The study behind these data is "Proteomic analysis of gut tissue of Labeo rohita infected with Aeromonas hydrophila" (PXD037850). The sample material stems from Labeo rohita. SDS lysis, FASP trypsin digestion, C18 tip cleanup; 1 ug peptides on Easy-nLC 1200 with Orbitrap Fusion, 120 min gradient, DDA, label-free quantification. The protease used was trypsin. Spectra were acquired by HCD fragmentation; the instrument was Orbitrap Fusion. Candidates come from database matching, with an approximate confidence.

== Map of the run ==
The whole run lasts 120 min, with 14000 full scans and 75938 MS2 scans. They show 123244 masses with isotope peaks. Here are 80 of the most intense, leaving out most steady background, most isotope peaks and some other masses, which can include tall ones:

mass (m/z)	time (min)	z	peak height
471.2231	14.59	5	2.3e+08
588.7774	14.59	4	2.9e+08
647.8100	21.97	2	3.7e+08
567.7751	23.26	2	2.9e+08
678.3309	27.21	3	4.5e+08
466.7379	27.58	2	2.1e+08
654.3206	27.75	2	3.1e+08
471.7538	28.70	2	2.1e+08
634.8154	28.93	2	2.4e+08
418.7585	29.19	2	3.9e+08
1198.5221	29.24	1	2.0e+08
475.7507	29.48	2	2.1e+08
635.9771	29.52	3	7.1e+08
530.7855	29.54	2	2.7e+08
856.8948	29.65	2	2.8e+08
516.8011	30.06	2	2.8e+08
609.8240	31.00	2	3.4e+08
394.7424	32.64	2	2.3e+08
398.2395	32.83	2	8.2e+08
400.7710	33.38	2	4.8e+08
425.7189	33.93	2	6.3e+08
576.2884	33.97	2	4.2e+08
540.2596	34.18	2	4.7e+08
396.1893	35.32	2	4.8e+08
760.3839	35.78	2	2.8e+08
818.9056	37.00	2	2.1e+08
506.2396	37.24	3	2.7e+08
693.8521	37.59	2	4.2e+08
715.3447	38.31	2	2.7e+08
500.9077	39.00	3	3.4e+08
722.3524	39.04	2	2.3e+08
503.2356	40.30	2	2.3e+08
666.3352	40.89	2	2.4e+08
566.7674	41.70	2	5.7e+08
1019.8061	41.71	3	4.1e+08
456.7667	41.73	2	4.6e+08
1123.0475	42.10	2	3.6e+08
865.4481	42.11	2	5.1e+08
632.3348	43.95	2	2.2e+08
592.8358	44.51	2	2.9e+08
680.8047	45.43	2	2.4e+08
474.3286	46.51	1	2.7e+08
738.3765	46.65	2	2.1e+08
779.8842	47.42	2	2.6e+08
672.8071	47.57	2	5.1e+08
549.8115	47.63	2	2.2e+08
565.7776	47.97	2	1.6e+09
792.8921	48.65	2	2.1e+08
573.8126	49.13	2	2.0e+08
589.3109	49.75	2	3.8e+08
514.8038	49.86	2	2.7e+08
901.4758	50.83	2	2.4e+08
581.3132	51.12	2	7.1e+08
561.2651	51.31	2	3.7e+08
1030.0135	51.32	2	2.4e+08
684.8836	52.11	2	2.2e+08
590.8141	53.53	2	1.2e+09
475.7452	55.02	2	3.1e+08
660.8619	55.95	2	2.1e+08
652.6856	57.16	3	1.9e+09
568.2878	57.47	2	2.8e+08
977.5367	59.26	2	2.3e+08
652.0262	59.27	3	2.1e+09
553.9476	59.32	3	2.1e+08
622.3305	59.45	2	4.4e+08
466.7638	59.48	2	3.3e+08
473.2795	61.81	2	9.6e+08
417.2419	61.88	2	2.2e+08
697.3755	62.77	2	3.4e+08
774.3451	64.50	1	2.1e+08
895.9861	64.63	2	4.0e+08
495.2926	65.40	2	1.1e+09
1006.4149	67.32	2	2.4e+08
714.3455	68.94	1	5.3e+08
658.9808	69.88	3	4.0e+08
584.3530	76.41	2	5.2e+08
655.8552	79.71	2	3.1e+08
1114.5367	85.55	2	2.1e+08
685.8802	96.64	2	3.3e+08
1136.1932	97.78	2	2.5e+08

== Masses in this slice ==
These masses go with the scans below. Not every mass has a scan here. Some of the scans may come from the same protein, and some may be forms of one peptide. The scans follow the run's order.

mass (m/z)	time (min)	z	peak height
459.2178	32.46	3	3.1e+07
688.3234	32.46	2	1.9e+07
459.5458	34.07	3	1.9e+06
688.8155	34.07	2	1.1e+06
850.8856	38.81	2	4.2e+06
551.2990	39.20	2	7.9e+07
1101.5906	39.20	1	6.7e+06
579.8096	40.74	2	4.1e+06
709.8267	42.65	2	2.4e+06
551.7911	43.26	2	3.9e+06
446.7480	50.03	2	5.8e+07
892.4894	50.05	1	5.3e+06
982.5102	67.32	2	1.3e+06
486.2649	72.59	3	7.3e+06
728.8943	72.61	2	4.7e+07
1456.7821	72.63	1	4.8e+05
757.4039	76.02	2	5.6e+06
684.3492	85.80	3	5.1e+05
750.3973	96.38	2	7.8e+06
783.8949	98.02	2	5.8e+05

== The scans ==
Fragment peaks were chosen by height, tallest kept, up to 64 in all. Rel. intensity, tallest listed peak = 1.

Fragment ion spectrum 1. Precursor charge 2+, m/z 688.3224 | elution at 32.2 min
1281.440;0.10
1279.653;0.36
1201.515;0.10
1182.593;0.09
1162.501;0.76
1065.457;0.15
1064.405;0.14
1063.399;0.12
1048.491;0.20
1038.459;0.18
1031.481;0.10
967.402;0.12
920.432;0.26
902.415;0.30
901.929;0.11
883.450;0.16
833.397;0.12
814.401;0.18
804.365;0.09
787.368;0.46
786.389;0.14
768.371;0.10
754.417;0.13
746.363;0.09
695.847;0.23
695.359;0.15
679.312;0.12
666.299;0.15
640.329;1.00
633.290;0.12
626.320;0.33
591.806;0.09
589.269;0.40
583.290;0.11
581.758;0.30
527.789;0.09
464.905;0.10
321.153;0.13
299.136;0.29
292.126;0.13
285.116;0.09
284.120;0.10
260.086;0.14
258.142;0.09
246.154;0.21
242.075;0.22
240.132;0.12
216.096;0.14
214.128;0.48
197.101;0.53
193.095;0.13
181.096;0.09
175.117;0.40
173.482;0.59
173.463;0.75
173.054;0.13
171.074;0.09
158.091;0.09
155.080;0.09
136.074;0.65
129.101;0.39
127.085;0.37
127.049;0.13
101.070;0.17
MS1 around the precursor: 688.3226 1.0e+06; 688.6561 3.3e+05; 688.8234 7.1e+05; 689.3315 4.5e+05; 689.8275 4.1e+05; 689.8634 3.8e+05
What it could be:
1. GRPYDNTYAYR [high]
From: Tryptophan 2,3-dioxygenase (TDO2, A0A498NRY6)
Peaks accounted for: {"136.074": "immonium Y", "158.091": "y1-NH3", "175.117": "y1", "197.101": "b2-NH3", "214.128": "b2", "321.153": "y2-NH3", "581.758": "y9++", "589.269": "b5", "679.312": "prec-H2O++", "787.368": "y6", "804.365": "b7", "1038.459": "b9", "1065.457": "y8", "1162.501": "y9", "1201.515": "b10"}

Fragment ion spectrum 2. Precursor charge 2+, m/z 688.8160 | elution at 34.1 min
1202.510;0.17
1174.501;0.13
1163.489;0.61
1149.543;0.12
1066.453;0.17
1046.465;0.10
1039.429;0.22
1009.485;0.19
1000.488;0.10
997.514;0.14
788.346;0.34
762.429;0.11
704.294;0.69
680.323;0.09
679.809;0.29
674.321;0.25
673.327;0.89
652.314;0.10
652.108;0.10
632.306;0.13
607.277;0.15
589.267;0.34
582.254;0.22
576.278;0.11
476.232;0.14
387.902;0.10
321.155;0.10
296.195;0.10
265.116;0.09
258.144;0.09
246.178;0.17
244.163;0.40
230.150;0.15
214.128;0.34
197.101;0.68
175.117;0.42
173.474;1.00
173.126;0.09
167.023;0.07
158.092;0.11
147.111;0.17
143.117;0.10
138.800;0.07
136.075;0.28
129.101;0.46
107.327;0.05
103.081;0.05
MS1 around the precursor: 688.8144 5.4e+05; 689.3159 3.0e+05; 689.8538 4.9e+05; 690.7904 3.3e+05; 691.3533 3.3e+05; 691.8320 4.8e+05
Against scan 1, the neutral mass is about 0.99 Da heavier. The peaks in common include scan 1's b2, b5 and y1. Shifted by that mass: that scan's b9 to 1039.429, b10 to 1202.510, y6 to 788.346, y8 to 1066.453, y9 to 1163.489.
What it could be:
1. GRPYDN[Deamidated]TYAYR [high]
From: Tryptophan 2,3-dioxygenase (TDO2, A0A498NRY6)
Peaks accounted for: {"136.075": "immonium Y", "158.092": "y1-NH3", "175.117": "y1", "197.101": "b2-NH3", "214.128": "b2", "265.116": "internal-TY", "321.155": "y2-NH3", "582.254": "y9++", "589.267": "b5", "673.327": "y5", "679.809": "prec-H2O++", "704.294": "b6", "788.346": "y6", "1039.429": "b9", "1066.453": "y8", "1163.489": "y9", "1174.501": "a10", "1202.510": "b10"}

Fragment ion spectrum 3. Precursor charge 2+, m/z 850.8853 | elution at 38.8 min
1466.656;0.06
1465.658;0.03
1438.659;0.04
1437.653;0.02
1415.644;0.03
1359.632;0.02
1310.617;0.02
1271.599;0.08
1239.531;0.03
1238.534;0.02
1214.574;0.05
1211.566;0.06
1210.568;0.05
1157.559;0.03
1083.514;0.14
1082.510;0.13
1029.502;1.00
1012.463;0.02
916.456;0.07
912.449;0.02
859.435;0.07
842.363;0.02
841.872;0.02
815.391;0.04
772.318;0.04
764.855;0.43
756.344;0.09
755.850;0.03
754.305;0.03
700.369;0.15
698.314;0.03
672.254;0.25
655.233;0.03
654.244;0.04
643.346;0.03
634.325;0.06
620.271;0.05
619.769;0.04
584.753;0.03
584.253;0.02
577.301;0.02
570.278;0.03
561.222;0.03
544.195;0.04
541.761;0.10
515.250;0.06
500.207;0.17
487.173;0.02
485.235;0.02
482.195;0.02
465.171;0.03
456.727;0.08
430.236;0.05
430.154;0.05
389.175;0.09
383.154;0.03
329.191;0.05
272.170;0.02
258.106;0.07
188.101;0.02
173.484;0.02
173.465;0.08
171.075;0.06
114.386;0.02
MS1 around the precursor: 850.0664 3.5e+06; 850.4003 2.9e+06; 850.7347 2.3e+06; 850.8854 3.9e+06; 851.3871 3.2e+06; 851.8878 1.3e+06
What it could be: unidentified

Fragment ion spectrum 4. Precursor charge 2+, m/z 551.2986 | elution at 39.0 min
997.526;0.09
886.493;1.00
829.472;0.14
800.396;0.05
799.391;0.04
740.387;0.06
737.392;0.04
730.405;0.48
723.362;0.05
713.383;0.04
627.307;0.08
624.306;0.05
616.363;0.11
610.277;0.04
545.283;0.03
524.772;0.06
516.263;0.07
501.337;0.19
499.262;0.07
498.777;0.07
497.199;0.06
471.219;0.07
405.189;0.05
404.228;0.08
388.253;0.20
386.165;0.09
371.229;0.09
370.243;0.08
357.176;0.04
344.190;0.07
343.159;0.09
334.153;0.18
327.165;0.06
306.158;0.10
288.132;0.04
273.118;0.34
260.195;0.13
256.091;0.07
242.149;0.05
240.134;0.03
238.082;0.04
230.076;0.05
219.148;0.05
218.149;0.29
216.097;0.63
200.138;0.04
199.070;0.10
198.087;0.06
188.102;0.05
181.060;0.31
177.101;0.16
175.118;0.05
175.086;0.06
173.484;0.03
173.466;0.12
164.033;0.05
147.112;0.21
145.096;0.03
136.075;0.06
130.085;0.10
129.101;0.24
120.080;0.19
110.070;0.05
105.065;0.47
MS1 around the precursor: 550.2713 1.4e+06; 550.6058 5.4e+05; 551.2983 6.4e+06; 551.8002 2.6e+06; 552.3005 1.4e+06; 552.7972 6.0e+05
What it could be:
1. SQGVNDIQIK [high]
From: Tryptophan 2,3-dioxygenase (TDO2, A0A498NRY6)
Peaks accounted for: {"129.101": "y1-H2O", "130.085": "y1-NH3", "147.112": "y1", "188.102": "a2", "198.087": "b2-H2O", "199.070": "b2-NH3", "216.097": "b2", "230.076": "internal-ND", "242.149": "internal-IQ", "256.091": "b3-NH3", "260.195": "y2", "273.118": "b3", "343.159": "internal-NDI", "357.176": "internal-DIQ", "370.243": "y3-H2O", "371.229": "y3-NH3", "386.165": "internal-GVND", "388.253": "y3", "471.219": "internal-NDIQ", "498.777": "y9-H2O++", "499.262": "y9-NH3++", "501.337": "y4", "616.363": "y5", "713.383": "y6-NH3", "730.405": "y6", "829.472": "y7", "886.493": "y8", "997.526": "y9-NH3"}

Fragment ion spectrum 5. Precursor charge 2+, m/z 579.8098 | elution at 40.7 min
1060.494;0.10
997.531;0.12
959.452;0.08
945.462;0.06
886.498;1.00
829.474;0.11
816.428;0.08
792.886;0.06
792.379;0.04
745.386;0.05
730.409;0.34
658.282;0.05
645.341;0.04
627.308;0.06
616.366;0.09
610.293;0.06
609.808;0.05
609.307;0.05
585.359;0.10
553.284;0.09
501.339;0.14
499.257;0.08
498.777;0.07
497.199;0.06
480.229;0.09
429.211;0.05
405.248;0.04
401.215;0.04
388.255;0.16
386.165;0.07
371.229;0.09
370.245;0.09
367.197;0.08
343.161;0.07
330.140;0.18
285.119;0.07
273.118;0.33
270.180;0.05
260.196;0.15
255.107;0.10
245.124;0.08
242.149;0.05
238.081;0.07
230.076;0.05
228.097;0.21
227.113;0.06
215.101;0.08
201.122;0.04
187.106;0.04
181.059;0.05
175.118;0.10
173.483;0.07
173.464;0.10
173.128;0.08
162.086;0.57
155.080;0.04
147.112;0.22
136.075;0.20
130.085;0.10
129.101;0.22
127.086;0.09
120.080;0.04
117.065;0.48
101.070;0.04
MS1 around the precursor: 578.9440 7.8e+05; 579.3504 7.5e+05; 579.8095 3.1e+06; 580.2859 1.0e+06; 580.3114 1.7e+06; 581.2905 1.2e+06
Against scan 4, this peptide measures about 57.02 Da heavier. Shared peaks include that scan's y1, y2, y3, y4, y5, y6, y7 and y8. Moved by the same mass: that scan's b2 to 273.118, b3 to 330.140.
What it could be:
1. [Carbamidomethyl]-SQGVNDIQIK [medium]
From: Tryptophan 2,3-dioxygenase (TDO2, A0A498NRY6), if the peptide is right
Peaks accounted for: {"101.070": "immonium Q", "117.065": "a1", "129.101": "y1-H2O", "130.085": "y1-NH3", "147.112": "y1", "230.076": "internal-ND", "242.149": "internal-IQ", "245.124": "a2", "255.107": "b2-H2O", "260.196": "y2", "273.118": "b2", "330.140": "b3", "343.161": "internal-NDI", "370.245": "y3-H2O", "371.229": "y3-NH3", "386.165": "internal-GVND", "388.255": "y3", "401.215": "a4", "429.211": "b4", "498.777": "y9-H2O++", "501.339": "y4", "616.366": "y5", "658.282": "b6", "730.409": "y6", "829.474": "y7", "886.498": "y8", "997.531": "y9-NH3"}

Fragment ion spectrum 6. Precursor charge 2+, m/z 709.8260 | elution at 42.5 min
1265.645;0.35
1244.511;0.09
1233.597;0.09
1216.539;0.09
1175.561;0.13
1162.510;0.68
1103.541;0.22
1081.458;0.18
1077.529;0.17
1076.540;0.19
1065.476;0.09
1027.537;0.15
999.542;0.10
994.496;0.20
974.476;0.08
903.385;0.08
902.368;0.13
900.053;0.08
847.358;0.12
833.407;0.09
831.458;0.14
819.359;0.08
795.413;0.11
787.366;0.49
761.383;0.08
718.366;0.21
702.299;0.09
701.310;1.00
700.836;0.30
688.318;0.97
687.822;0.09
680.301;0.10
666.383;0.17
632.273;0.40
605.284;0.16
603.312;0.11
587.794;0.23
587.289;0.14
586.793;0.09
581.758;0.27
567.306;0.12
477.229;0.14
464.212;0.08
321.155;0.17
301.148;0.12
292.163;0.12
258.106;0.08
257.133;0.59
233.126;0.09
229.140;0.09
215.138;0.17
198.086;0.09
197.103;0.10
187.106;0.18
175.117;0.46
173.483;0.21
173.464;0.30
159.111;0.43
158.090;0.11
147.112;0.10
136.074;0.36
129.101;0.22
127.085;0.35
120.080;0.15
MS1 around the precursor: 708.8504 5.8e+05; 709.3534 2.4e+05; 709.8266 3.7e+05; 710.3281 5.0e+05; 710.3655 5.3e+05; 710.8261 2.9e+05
Relative to scan 1, the neutral mass is about 43.01 Da heavier. The peaks in common include that scan's y1, y6, y9 and y9++. Shifted by that mass: scan 1's b2 to 257.133, b5 to 632.273, b7 to 847.358, b9 to 1081.458, b10 to 1244.511.
What it could be:
1. [Carbamyl]-GRPYDNTYAYR [medium]
From: Tryptophan 2,3-dioxygenase (TDO2, A0A498NRY6), if the peptide is right
Peaks accounted for: {"136.074": "immonium Y", "158.090": "y1-NH3", "175.117": "y1", "229.140": "a2", "257.133": "b2", "321.155": "y2-NH3", "581.758": "y9++", "632.273": "b5", "701.310": "prec-NH3++", "787.366": "y6", "847.358": "b7", "1081.458": "b9", "1162.510": "y9", "1244.511": "b10"}

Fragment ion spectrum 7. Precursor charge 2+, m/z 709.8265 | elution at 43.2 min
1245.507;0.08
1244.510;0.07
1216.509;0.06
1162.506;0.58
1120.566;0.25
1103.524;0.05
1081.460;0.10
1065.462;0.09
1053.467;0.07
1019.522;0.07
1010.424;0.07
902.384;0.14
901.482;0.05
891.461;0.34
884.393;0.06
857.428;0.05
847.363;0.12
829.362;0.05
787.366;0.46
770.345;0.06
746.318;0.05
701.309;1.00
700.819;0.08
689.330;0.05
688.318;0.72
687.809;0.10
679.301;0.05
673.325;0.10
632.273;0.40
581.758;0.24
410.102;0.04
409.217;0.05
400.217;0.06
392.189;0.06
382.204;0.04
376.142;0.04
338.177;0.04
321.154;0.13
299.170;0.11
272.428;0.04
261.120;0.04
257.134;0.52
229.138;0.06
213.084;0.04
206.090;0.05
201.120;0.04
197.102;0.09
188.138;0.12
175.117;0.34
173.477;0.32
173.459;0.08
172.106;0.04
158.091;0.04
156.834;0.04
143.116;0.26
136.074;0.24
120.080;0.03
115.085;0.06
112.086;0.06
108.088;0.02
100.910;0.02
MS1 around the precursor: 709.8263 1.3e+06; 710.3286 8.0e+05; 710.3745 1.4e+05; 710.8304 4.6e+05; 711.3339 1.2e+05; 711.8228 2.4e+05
Relative to scan 1, this peptide measures about 43.01 Da heavier. Shared peaks include scan 1's y1, y6, y8, y9 and y9++. Moved by the same mass: scan 1's b2 to 257.134, b5 to 632.273, b7 to 847.363, b9 to 1081.460.
What it could be:
1. [Carbamyl]-GRPYDNTYAYR [fairly high]
From: Tryptophan 2,3-dioxygenase (TDO2, A0A498NRY6)
Peaks accounted for: {"112.086": "immonium R-NH3", "136.074": "immonium Y", "158.091": "y1-NH3", "175.117": "y1", "229.138": "a2", "257.134": "b2", "261.120": "internal-PY", "321.154": "y2-NH3", "338.177": "y2", "392.189": "y3-NH3", "409.217": "y3", "581.758": "y9++", "632.273": "b5", "673.325": "y5", "700.819": "prec-H2O++", "701.309": "prec-NH3++", "746.318": "b6", "770.345": "y6-NH3", "787.366": "y6", "847.363": "b7", "1010.424": "b8", "1053.467": "a9", "1065.462": "y8", "1081.460": "b9", "1162.506": "y9"}

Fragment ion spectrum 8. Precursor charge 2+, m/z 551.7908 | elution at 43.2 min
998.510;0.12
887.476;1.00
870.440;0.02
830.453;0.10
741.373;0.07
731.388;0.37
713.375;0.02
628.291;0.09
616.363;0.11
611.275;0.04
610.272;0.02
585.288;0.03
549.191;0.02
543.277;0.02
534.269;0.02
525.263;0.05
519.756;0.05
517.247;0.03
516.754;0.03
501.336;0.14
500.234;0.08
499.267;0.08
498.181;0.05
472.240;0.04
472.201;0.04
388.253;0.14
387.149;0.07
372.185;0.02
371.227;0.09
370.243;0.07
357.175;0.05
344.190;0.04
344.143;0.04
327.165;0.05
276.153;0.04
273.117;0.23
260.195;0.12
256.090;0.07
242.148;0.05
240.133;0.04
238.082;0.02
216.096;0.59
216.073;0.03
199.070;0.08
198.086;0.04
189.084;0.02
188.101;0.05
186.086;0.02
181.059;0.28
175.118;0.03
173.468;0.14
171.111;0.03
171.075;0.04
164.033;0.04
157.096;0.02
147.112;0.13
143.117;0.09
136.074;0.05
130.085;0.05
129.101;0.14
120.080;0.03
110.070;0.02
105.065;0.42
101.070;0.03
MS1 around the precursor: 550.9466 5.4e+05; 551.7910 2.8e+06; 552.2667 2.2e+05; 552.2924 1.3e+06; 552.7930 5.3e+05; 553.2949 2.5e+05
Against scan 4, the neutral mass is about 0.98 Da heavier. Shared peaks include scan 4's b2, b3, y1, y2, y3, y4 and y5. Shifted by that mass: scan 4's y6 to 731.388, y7 to 830.453, y8 to 887.476.
What it could be:
1. SQGVN[Deamidated]DIQIK [high]
From: Tryptophan 2,3-dioxygenase (TDO2, A0A498NRY6)
Peaks accounted for: {"101.070": "immonium Q", "129.101": "y1-H2O", "130.085": "y1-NH3", "147.112": "y1", "157.096": "internal-GV", "186.086": "internal-QG", "188.101": "a2", "198.086": "b2-H2O", "199.070": "b2-NH3", "216.096": "b2", "242.148": "internal-IQ", "256.090": "b3-NH3", "260.195": "y2", "273.117": "b3", "344.143": "internal-N[Deamidated]DI", "344.190": "a4", "357.175": "internal-DIQ", "370.243": "y3-H2O", "371.227": "y3-NH3", "372.185": "b4", "387.149": "internal-GVN[Deamidated]D", "388.253": "y3", "472.201": "internal-N[Deamidated]DIQ", "499.267": "y9-H2O++", "501.336": "y4", "543.277": "prec-NH3++", "616.363": "y5", "713.375": "y6-H2O", "731.388": "y6", "830.453": "y7", "887.476": "y8", "998.510": "y9-NH3"}

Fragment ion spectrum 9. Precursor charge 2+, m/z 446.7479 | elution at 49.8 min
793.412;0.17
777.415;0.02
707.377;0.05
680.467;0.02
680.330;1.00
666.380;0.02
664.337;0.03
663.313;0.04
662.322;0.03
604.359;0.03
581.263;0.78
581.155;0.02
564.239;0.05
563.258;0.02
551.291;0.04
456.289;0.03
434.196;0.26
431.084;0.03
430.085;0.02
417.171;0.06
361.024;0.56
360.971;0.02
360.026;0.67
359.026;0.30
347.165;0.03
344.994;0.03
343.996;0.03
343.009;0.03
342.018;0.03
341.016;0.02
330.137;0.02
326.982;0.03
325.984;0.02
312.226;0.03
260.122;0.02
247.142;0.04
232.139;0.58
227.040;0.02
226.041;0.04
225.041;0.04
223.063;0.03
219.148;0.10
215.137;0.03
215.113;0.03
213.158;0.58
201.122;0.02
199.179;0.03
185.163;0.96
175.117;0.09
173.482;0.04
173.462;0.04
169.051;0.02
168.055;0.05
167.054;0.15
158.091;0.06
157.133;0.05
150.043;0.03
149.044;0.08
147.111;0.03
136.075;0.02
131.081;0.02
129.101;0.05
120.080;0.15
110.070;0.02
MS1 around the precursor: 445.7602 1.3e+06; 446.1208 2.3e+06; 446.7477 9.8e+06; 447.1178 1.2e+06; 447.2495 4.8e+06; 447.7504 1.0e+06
What it could be:
1. VLVFSDGR [high]
From: Tryptophan 2,3-dioxygenase (TDO2, A0A498NRY6)
Peaks accounted for: {"120.080": "immonium F", "158.091": "y1-NH3", "175.117": "y1", "185.163": "a2", "213.158": "b2", "215.113": "y2-NH3", "219.148": "internal-VF-CO", "232.139": "y2", "247.142": "internal-VF", "312.226": "b3", "330.137": "y3-NH3", "347.165": "y3", "417.171": "y4-NH3", "434.196": "y4", "563.258": "y5-H2O", "564.239": "y5-NH3", "581.263": "y5", "662.322": "y6-H2O", "680.330": "y6", "793.412": "y7"}

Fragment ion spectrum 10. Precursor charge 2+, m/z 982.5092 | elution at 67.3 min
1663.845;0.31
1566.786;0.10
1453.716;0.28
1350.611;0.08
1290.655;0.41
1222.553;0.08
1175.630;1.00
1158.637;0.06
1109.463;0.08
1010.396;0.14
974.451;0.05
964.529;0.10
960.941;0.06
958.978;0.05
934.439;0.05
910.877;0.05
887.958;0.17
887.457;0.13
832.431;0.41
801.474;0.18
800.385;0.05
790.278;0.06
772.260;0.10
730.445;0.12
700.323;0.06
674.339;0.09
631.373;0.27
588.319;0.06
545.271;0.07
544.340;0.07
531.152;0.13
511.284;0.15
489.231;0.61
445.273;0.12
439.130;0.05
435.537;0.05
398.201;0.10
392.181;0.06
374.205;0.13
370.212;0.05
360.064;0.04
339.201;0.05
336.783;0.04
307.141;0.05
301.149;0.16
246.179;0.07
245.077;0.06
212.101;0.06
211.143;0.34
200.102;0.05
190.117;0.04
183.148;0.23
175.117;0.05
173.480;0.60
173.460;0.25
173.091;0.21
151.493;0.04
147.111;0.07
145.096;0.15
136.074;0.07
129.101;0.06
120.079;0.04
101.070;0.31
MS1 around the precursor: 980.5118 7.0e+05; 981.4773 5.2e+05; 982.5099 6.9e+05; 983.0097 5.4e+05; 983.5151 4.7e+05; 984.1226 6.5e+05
What it could be:
1. TAQPLYDPNYAVSVQAVK [high]
From: Transmembrane 43 (ROHU_008128, A0A498MIN0)
Peaks accounted for: {"101.070": "immonium Q", "129.101": "y1-H2O", "136.074": "immonium Y", "145.096": "a2", "147.111": "y1", "173.091": "b2", "183.148": "internal-PL-CO", "200.102": "internal-AQ", "211.143": "internal-PL", "212.101": "internal-PN", "246.179": "y2", "301.149": "b3", "339.201": "internal-QPL", "374.205": "internal-PLY", "398.201": "b4", "445.273": "y4", "489.231": "internal-PLYD", "511.284": "b5", "544.340": "y5", "588.319": "y11++", "631.373": "y6", "674.339": "b6", "700.323": "internal-PLYDPN", "730.445": "y7", "801.474": "y8", "832.431": "y15++", "887.457": "y16-H2O++", "887.958": "y16-NH3++", "964.529": "y9", "1175.630": "y11", "1290.655": "y12", "1453.716": "y13", "1566.786": "y14", "1663.845": "y15"}

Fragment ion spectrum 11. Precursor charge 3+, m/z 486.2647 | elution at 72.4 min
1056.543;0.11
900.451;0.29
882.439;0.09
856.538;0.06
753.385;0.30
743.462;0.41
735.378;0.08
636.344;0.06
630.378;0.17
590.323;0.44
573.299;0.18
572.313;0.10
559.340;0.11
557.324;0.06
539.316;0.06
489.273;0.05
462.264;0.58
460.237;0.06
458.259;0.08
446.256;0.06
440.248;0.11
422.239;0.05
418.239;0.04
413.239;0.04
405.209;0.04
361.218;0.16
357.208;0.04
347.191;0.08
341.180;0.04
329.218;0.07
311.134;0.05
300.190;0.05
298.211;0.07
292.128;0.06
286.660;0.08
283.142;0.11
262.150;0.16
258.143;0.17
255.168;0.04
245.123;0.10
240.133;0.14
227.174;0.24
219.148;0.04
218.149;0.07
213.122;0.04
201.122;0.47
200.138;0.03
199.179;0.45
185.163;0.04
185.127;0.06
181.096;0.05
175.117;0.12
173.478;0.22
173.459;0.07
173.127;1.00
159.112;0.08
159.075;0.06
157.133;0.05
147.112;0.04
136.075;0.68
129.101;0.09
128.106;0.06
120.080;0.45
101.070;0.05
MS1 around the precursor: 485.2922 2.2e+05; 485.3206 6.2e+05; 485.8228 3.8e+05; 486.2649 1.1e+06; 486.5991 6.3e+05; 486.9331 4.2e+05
What it could be:
1. SLVTGVFYQTVSR [high]
From: Tryptophan 2,3-dioxygenase (TDO2, A0A498NRY6)
Peaks accounted for: {"101.070": "immonium Q", "120.080": "immonium F", "136.075": "immonium Y", "159.075": "internal-TG", "173.127": "a2", "175.117": "y1", "201.122": "b2", "240.133": "internal-VTG-H2O", "245.123": "y2-NH3", "258.143": "internal-VTG", "262.150": "y2", "286.660": "y5-H2O++", "292.128": "internal-YQ", "300.190": "b3", "361.218": "y3", "405.209": "internal-TGVF", "440.248": "b5-H2O", "458.259": "b5", "462.264": "y4", "539.316": "b6-H2O", "557.324": "b6", "572.313": "y5-H2O", "573.299": "y5-NH3", "590.323": "y5", "735.378": "y6-H2O", "753.385": "y6", "882.439": "y7-H2O", "900.451": "y7", "1056.543": "y9"}
Probable second peptide in the scan: LLLALVEAK [z=2] - y1 147.112, y2 218.149, b2 227.174, y3 347.191, y4 446.256, y5 559.340, y6 630.378, y7 743.462

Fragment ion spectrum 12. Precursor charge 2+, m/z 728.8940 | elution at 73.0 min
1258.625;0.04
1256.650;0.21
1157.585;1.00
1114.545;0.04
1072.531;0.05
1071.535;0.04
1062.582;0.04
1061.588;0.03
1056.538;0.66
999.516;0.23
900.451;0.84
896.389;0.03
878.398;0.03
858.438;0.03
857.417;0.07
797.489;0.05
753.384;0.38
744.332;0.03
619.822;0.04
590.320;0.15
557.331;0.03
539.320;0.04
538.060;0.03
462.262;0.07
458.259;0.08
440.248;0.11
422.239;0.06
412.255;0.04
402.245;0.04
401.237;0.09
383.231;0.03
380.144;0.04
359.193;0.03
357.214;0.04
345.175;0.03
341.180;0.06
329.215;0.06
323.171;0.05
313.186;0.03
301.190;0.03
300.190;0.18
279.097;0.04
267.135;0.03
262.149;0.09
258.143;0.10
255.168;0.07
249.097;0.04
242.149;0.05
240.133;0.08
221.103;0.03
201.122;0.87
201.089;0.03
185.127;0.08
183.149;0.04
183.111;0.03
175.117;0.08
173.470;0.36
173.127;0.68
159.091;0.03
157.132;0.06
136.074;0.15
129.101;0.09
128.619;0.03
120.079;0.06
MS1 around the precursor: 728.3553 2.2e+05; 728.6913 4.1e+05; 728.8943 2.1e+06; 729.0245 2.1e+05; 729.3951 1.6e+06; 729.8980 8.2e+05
The same neutral mass as scan 11, at another charge. Recurring here: scan 11's b5, y1, y2, y4, y5, y6, y7 and y9.
What it could be:
1. SLVTGVFYQTVSR [high]
From: Tryptophan 2,3-dioxygenase (TDO2, A0A498NRY6)
Peaks accounted for: {"120.079": "immonium F", "136.074": "immonium Y", "173.127": "a2", "175.117": "y1", "183.111": "b2-H2O", "201.122": "b2", "240.133": "internal-VTG-H2O", "258.143": "internal-VTG", "262.149": "y2", "300.190": "b3", "401.237": "b4", "440.248": "b5-H2O", "458.259": "b5", "462.262": "y4", "539.320": "b6-H2O", "590.320": "y5", "619.822": "y11-H2O++", "753.384": "y6", "900.451": "y7", "999.516": "y8", "1056.538": "y9", "1157.585": "y10", "1256.650": "y11"}

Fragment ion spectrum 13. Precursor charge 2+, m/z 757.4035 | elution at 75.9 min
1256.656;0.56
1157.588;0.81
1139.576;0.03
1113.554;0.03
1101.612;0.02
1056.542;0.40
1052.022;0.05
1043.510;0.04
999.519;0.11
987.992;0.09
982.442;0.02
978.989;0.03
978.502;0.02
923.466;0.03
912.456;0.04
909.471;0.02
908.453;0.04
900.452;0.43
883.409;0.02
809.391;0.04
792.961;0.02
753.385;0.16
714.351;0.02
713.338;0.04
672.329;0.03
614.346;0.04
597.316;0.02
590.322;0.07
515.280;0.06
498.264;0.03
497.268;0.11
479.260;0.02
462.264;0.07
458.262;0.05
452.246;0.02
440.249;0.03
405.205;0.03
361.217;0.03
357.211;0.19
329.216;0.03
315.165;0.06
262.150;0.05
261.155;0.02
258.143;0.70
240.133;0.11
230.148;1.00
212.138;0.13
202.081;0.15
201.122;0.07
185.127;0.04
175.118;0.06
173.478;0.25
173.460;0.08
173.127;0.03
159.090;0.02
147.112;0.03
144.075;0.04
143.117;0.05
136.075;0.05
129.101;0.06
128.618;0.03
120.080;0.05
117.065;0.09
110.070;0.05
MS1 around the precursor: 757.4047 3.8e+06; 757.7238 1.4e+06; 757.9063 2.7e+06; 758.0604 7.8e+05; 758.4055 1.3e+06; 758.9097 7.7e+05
Compared with scan 12, this peptide measures about 57.02 Da heavier. Recurring here: that scan's y4, y5, y6, y7, y8, y9, y10 and y11. Shifted by that mass: that scan's b2 to 258.143, b3 to 357.211, b4 to 458.262, b5 to 515.280.
What it could be:
1. [Carbamidomethyl]-SLVTGVFYQTVSR [low]
From: Tryptophan 2,3-dioxygenase (TDO2, A0A498NRY6), if the peptide is right
Peaks accounted for: {"117.065": "a1", "120.080": "immonium F", "136.075": "immonium Y", "173.127": "internal-VT-CO", "175.118": "y1", "201.122": "internal-VT", "230.148": "a2", "240.133": "b2-H2O", "258.143": "b2", "262.150": "y2", "329.216": "a3", "357.211": "b3", "361.217": "y3", "440.249": "b4-H2O", "458.262": "b4", "462.264": "y4", "497.268": "b5-H2O", "515.280": "b5", "590.322": "y5", "614.346": "b6", "753.385": "y6", "900.452": "y7", "999.519": "y8", "1056.542": "y9", "1139.576": "y10-H2O", "1157.588": "y10", "1256.656": "y11"}

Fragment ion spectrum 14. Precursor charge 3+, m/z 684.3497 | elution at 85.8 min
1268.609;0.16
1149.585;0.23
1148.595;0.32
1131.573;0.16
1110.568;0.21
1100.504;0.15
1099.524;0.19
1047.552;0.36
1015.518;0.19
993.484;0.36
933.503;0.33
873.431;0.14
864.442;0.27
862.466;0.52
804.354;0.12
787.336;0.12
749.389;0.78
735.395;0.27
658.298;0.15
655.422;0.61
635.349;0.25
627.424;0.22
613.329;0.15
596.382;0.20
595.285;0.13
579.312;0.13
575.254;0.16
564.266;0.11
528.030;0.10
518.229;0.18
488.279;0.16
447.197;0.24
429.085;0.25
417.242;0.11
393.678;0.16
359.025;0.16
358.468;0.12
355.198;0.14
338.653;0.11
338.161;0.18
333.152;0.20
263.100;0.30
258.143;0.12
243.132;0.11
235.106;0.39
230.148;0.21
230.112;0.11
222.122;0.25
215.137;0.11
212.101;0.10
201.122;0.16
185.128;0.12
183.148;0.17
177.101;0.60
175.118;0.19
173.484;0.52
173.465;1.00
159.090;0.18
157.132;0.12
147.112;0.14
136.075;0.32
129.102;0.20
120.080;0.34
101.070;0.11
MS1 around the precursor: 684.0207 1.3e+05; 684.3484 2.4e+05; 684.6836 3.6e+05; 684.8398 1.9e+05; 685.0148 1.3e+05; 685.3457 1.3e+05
What it could be:
1. [Carbamidomethyl]-FQNAGTQVTNALNFAIER [medium]
From: Tryptophan 2,3-dioxygenase (TDO2, A0A498NRY6), if the peptide is right
Peaks accounted for: {"101.070": "immonium Q", "120.080": "immonium F", "175.118": "y1", "177.101": "a1", "212.101": "internal-AGT-H2O", "230.112": "internal-AGT", "333.152": "b2", "417.242": "y3", "447.197": "b3", "488.279": "y4", "518.229": "b4", "575.254": "b5", "635.349": "y5", "658.298": "b6-H2O", "749.389": "y6", "787.336": "b7-NH3", "804.354": "b7", "862.466": "y7", "933.503": "y8", "1047.552": "y9", "1100.504": "b10-H2O", "1131.573": "y10-NH3", "1148.595": "y10"}

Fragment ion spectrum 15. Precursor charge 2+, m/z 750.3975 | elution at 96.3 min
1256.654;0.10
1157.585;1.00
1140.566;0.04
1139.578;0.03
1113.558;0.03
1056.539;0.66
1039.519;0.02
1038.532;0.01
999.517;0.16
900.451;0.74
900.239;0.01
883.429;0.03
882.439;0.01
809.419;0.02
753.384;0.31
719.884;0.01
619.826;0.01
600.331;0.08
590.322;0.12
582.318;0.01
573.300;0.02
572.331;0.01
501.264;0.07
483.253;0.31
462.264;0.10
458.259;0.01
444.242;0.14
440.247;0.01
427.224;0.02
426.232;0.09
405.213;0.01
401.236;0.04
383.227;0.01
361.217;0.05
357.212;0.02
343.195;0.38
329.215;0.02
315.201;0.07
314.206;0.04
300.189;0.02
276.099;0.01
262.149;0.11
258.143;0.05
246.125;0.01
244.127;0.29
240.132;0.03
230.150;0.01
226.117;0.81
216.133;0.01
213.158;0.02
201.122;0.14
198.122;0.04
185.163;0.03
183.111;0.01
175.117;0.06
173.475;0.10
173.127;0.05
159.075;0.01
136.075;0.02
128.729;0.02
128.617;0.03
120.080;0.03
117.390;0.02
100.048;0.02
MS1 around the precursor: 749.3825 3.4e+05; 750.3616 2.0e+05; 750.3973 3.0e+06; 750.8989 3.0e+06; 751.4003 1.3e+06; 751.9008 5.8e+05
Relative to scan 12, the neutral mass is about 43.01 Da heavier. Shared peaks include that scan's y4, y5, y6, y7, y8, y9, y10 and y11. Moved by the same mass: scan 12's b2 to 244.127, b3 to 343.195, b4 to 444.242, b5 to 501.264.
What it could be:
1. [Carbamyl]-SLVTGVFYQTVSR [fairly high]
From: Tryptophan 2,3-dioxygenase (TDO2, A0A498NRY6)
Peaks accounted for: {"120.080": "immonium F", "136.075": "immonium Y", "159.075": "internal-TG", "173.127": "internal-VT-CO", "175.117": "y1", "183.111": "internal-VT-H2O", "185.163": "internal-LV-CO", "201.122": "internal-VT", "213.158": "internal-LV", "216.133": "a2", "226.117": "b2-H2O", "240.132": "internal-VTG-H2O", "244.127": "b2", "258.143": "internal-VTG", "262.149": "y2", "314.206": "internal-LVT", "315.201": "a3", "343.195": "b3", "357.212": "internal-VTGV", "361.217": "y3", "405.213": "internal-TGVF", "426.232": "b4-H2O", "444.242": "b4", "462.264": "y4", "483.253": "b5-H2O", "501.264": "b5", "573.300": "y5-NH3", "582.318": "b6-H2O", "590.322": "y5", "600.331": "b6", "619.826": "y11-H2O++", "753.384": "y6", "882.439": "y7-H2O", "883.429": "y7-NH3", "900.451": "y7", "999.517": "y8", "1039.519": "y9-NH3", "1056.539": "y9", "1140.566": "y10-NH3", "1157.585": "y10", "1256.654": "y11"}

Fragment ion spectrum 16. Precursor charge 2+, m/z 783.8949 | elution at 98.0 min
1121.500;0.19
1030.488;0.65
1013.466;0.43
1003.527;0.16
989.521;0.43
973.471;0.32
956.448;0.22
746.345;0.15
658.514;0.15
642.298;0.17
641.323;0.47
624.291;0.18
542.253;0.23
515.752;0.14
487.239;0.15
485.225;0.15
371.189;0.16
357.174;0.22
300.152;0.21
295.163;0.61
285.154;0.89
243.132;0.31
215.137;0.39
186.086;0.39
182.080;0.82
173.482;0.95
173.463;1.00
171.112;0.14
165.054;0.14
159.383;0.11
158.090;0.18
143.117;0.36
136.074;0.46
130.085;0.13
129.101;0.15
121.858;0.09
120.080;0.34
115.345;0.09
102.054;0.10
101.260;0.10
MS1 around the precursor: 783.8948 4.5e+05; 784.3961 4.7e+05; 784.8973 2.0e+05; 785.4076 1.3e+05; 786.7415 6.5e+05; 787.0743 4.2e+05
What it could be:
1. NAVEQVFNAGIELY [high]
From: Tryptophan 2,3-dioxygenase (TDO2, A0A498NRY6)
Peaks accounted for: {"102.054": "immonium E", "120.080": "immonium F", "136.074": "immonium Y", "143.117": "internal-AV-CO", "158.090": "a2", "171.112": "internal-AV", "182.080": "y1", "186.086": "b2", "215.137": "internal-IE-CO", "243.132": "internal-IE", "285.154": "b3", "295.163": "y2", "300.152": "internal-AVE", "357.174": "internal-VEQ", "371.189": "internal-AGIE", "542.253": "b5", "624.291": "b6-NH3", "641.323": "b6", "956.448": "b9-NH3", "973.471": "b9", "1013.466": "b10-NH3", "1030.488": "b10"}

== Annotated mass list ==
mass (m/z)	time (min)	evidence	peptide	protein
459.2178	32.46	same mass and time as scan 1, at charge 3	GRPYDNTYAYR	TDO2
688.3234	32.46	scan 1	GRPYDNTYAYR	TDO2
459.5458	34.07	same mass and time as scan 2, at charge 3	GRPYDN[Deamidated]TYAYR	TDO2
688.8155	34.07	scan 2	GRPYDN[Deamidated]TYAYR	TDO2
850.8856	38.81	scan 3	no label	-
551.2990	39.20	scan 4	SQGVNDIQIK	TDO2
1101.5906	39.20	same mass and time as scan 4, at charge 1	SQGVNDIQIK	TDO2
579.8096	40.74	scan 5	[Carbamidomethyl]-SQGVNDIQIK (uncertain)	TDO2, if the peptide is right
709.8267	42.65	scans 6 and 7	[Carbamyl]-GRPYDNTYAYR	TDO2
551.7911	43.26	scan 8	SQGVN[Deamidated]DIQIK	TDO2
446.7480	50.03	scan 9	VLVFSDGR	TDO2
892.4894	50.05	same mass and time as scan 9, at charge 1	VLVFSDGR	TDO2
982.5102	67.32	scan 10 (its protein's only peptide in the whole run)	TAQPLYDPNYAVSVQAVK	Transmembrane 43 (A0A498MIN0) (rests on one peptide)
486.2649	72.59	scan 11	SLVTGVFYQTVSR	TDO2
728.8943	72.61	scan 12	SLVTGVFYQTVSR	TDO2
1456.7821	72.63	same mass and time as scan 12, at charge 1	SLVTGVFYQTVSR	TDO2
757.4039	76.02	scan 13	[Carbamidomethyl]-SLVTGVFYQTVSR (uncertain)	TDO2, if the peptide is right
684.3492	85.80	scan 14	[Carbamidomethyl]-FQNAGTQVTNALNFAIER (uncertain)	TDO2, if the peptide is right
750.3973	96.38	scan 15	[Carbamyl]-SLVTGVFYQTVSR	TDO2
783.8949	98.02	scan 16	NAVEQVFNAGIELY	TDO2

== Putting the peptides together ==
- Scans 1, 2, 4, 7, 8, 9, 11, 12, 15 and 16: 5 peptides of Tryptophan 2,3-dioxygenase (TDO2, A0A498NRY6). These scans cover residues 1191-1222, 1242-1252 and 1262-1274 of its 1278 residues. Scans 5, 6, 13 and 14 may belong here too.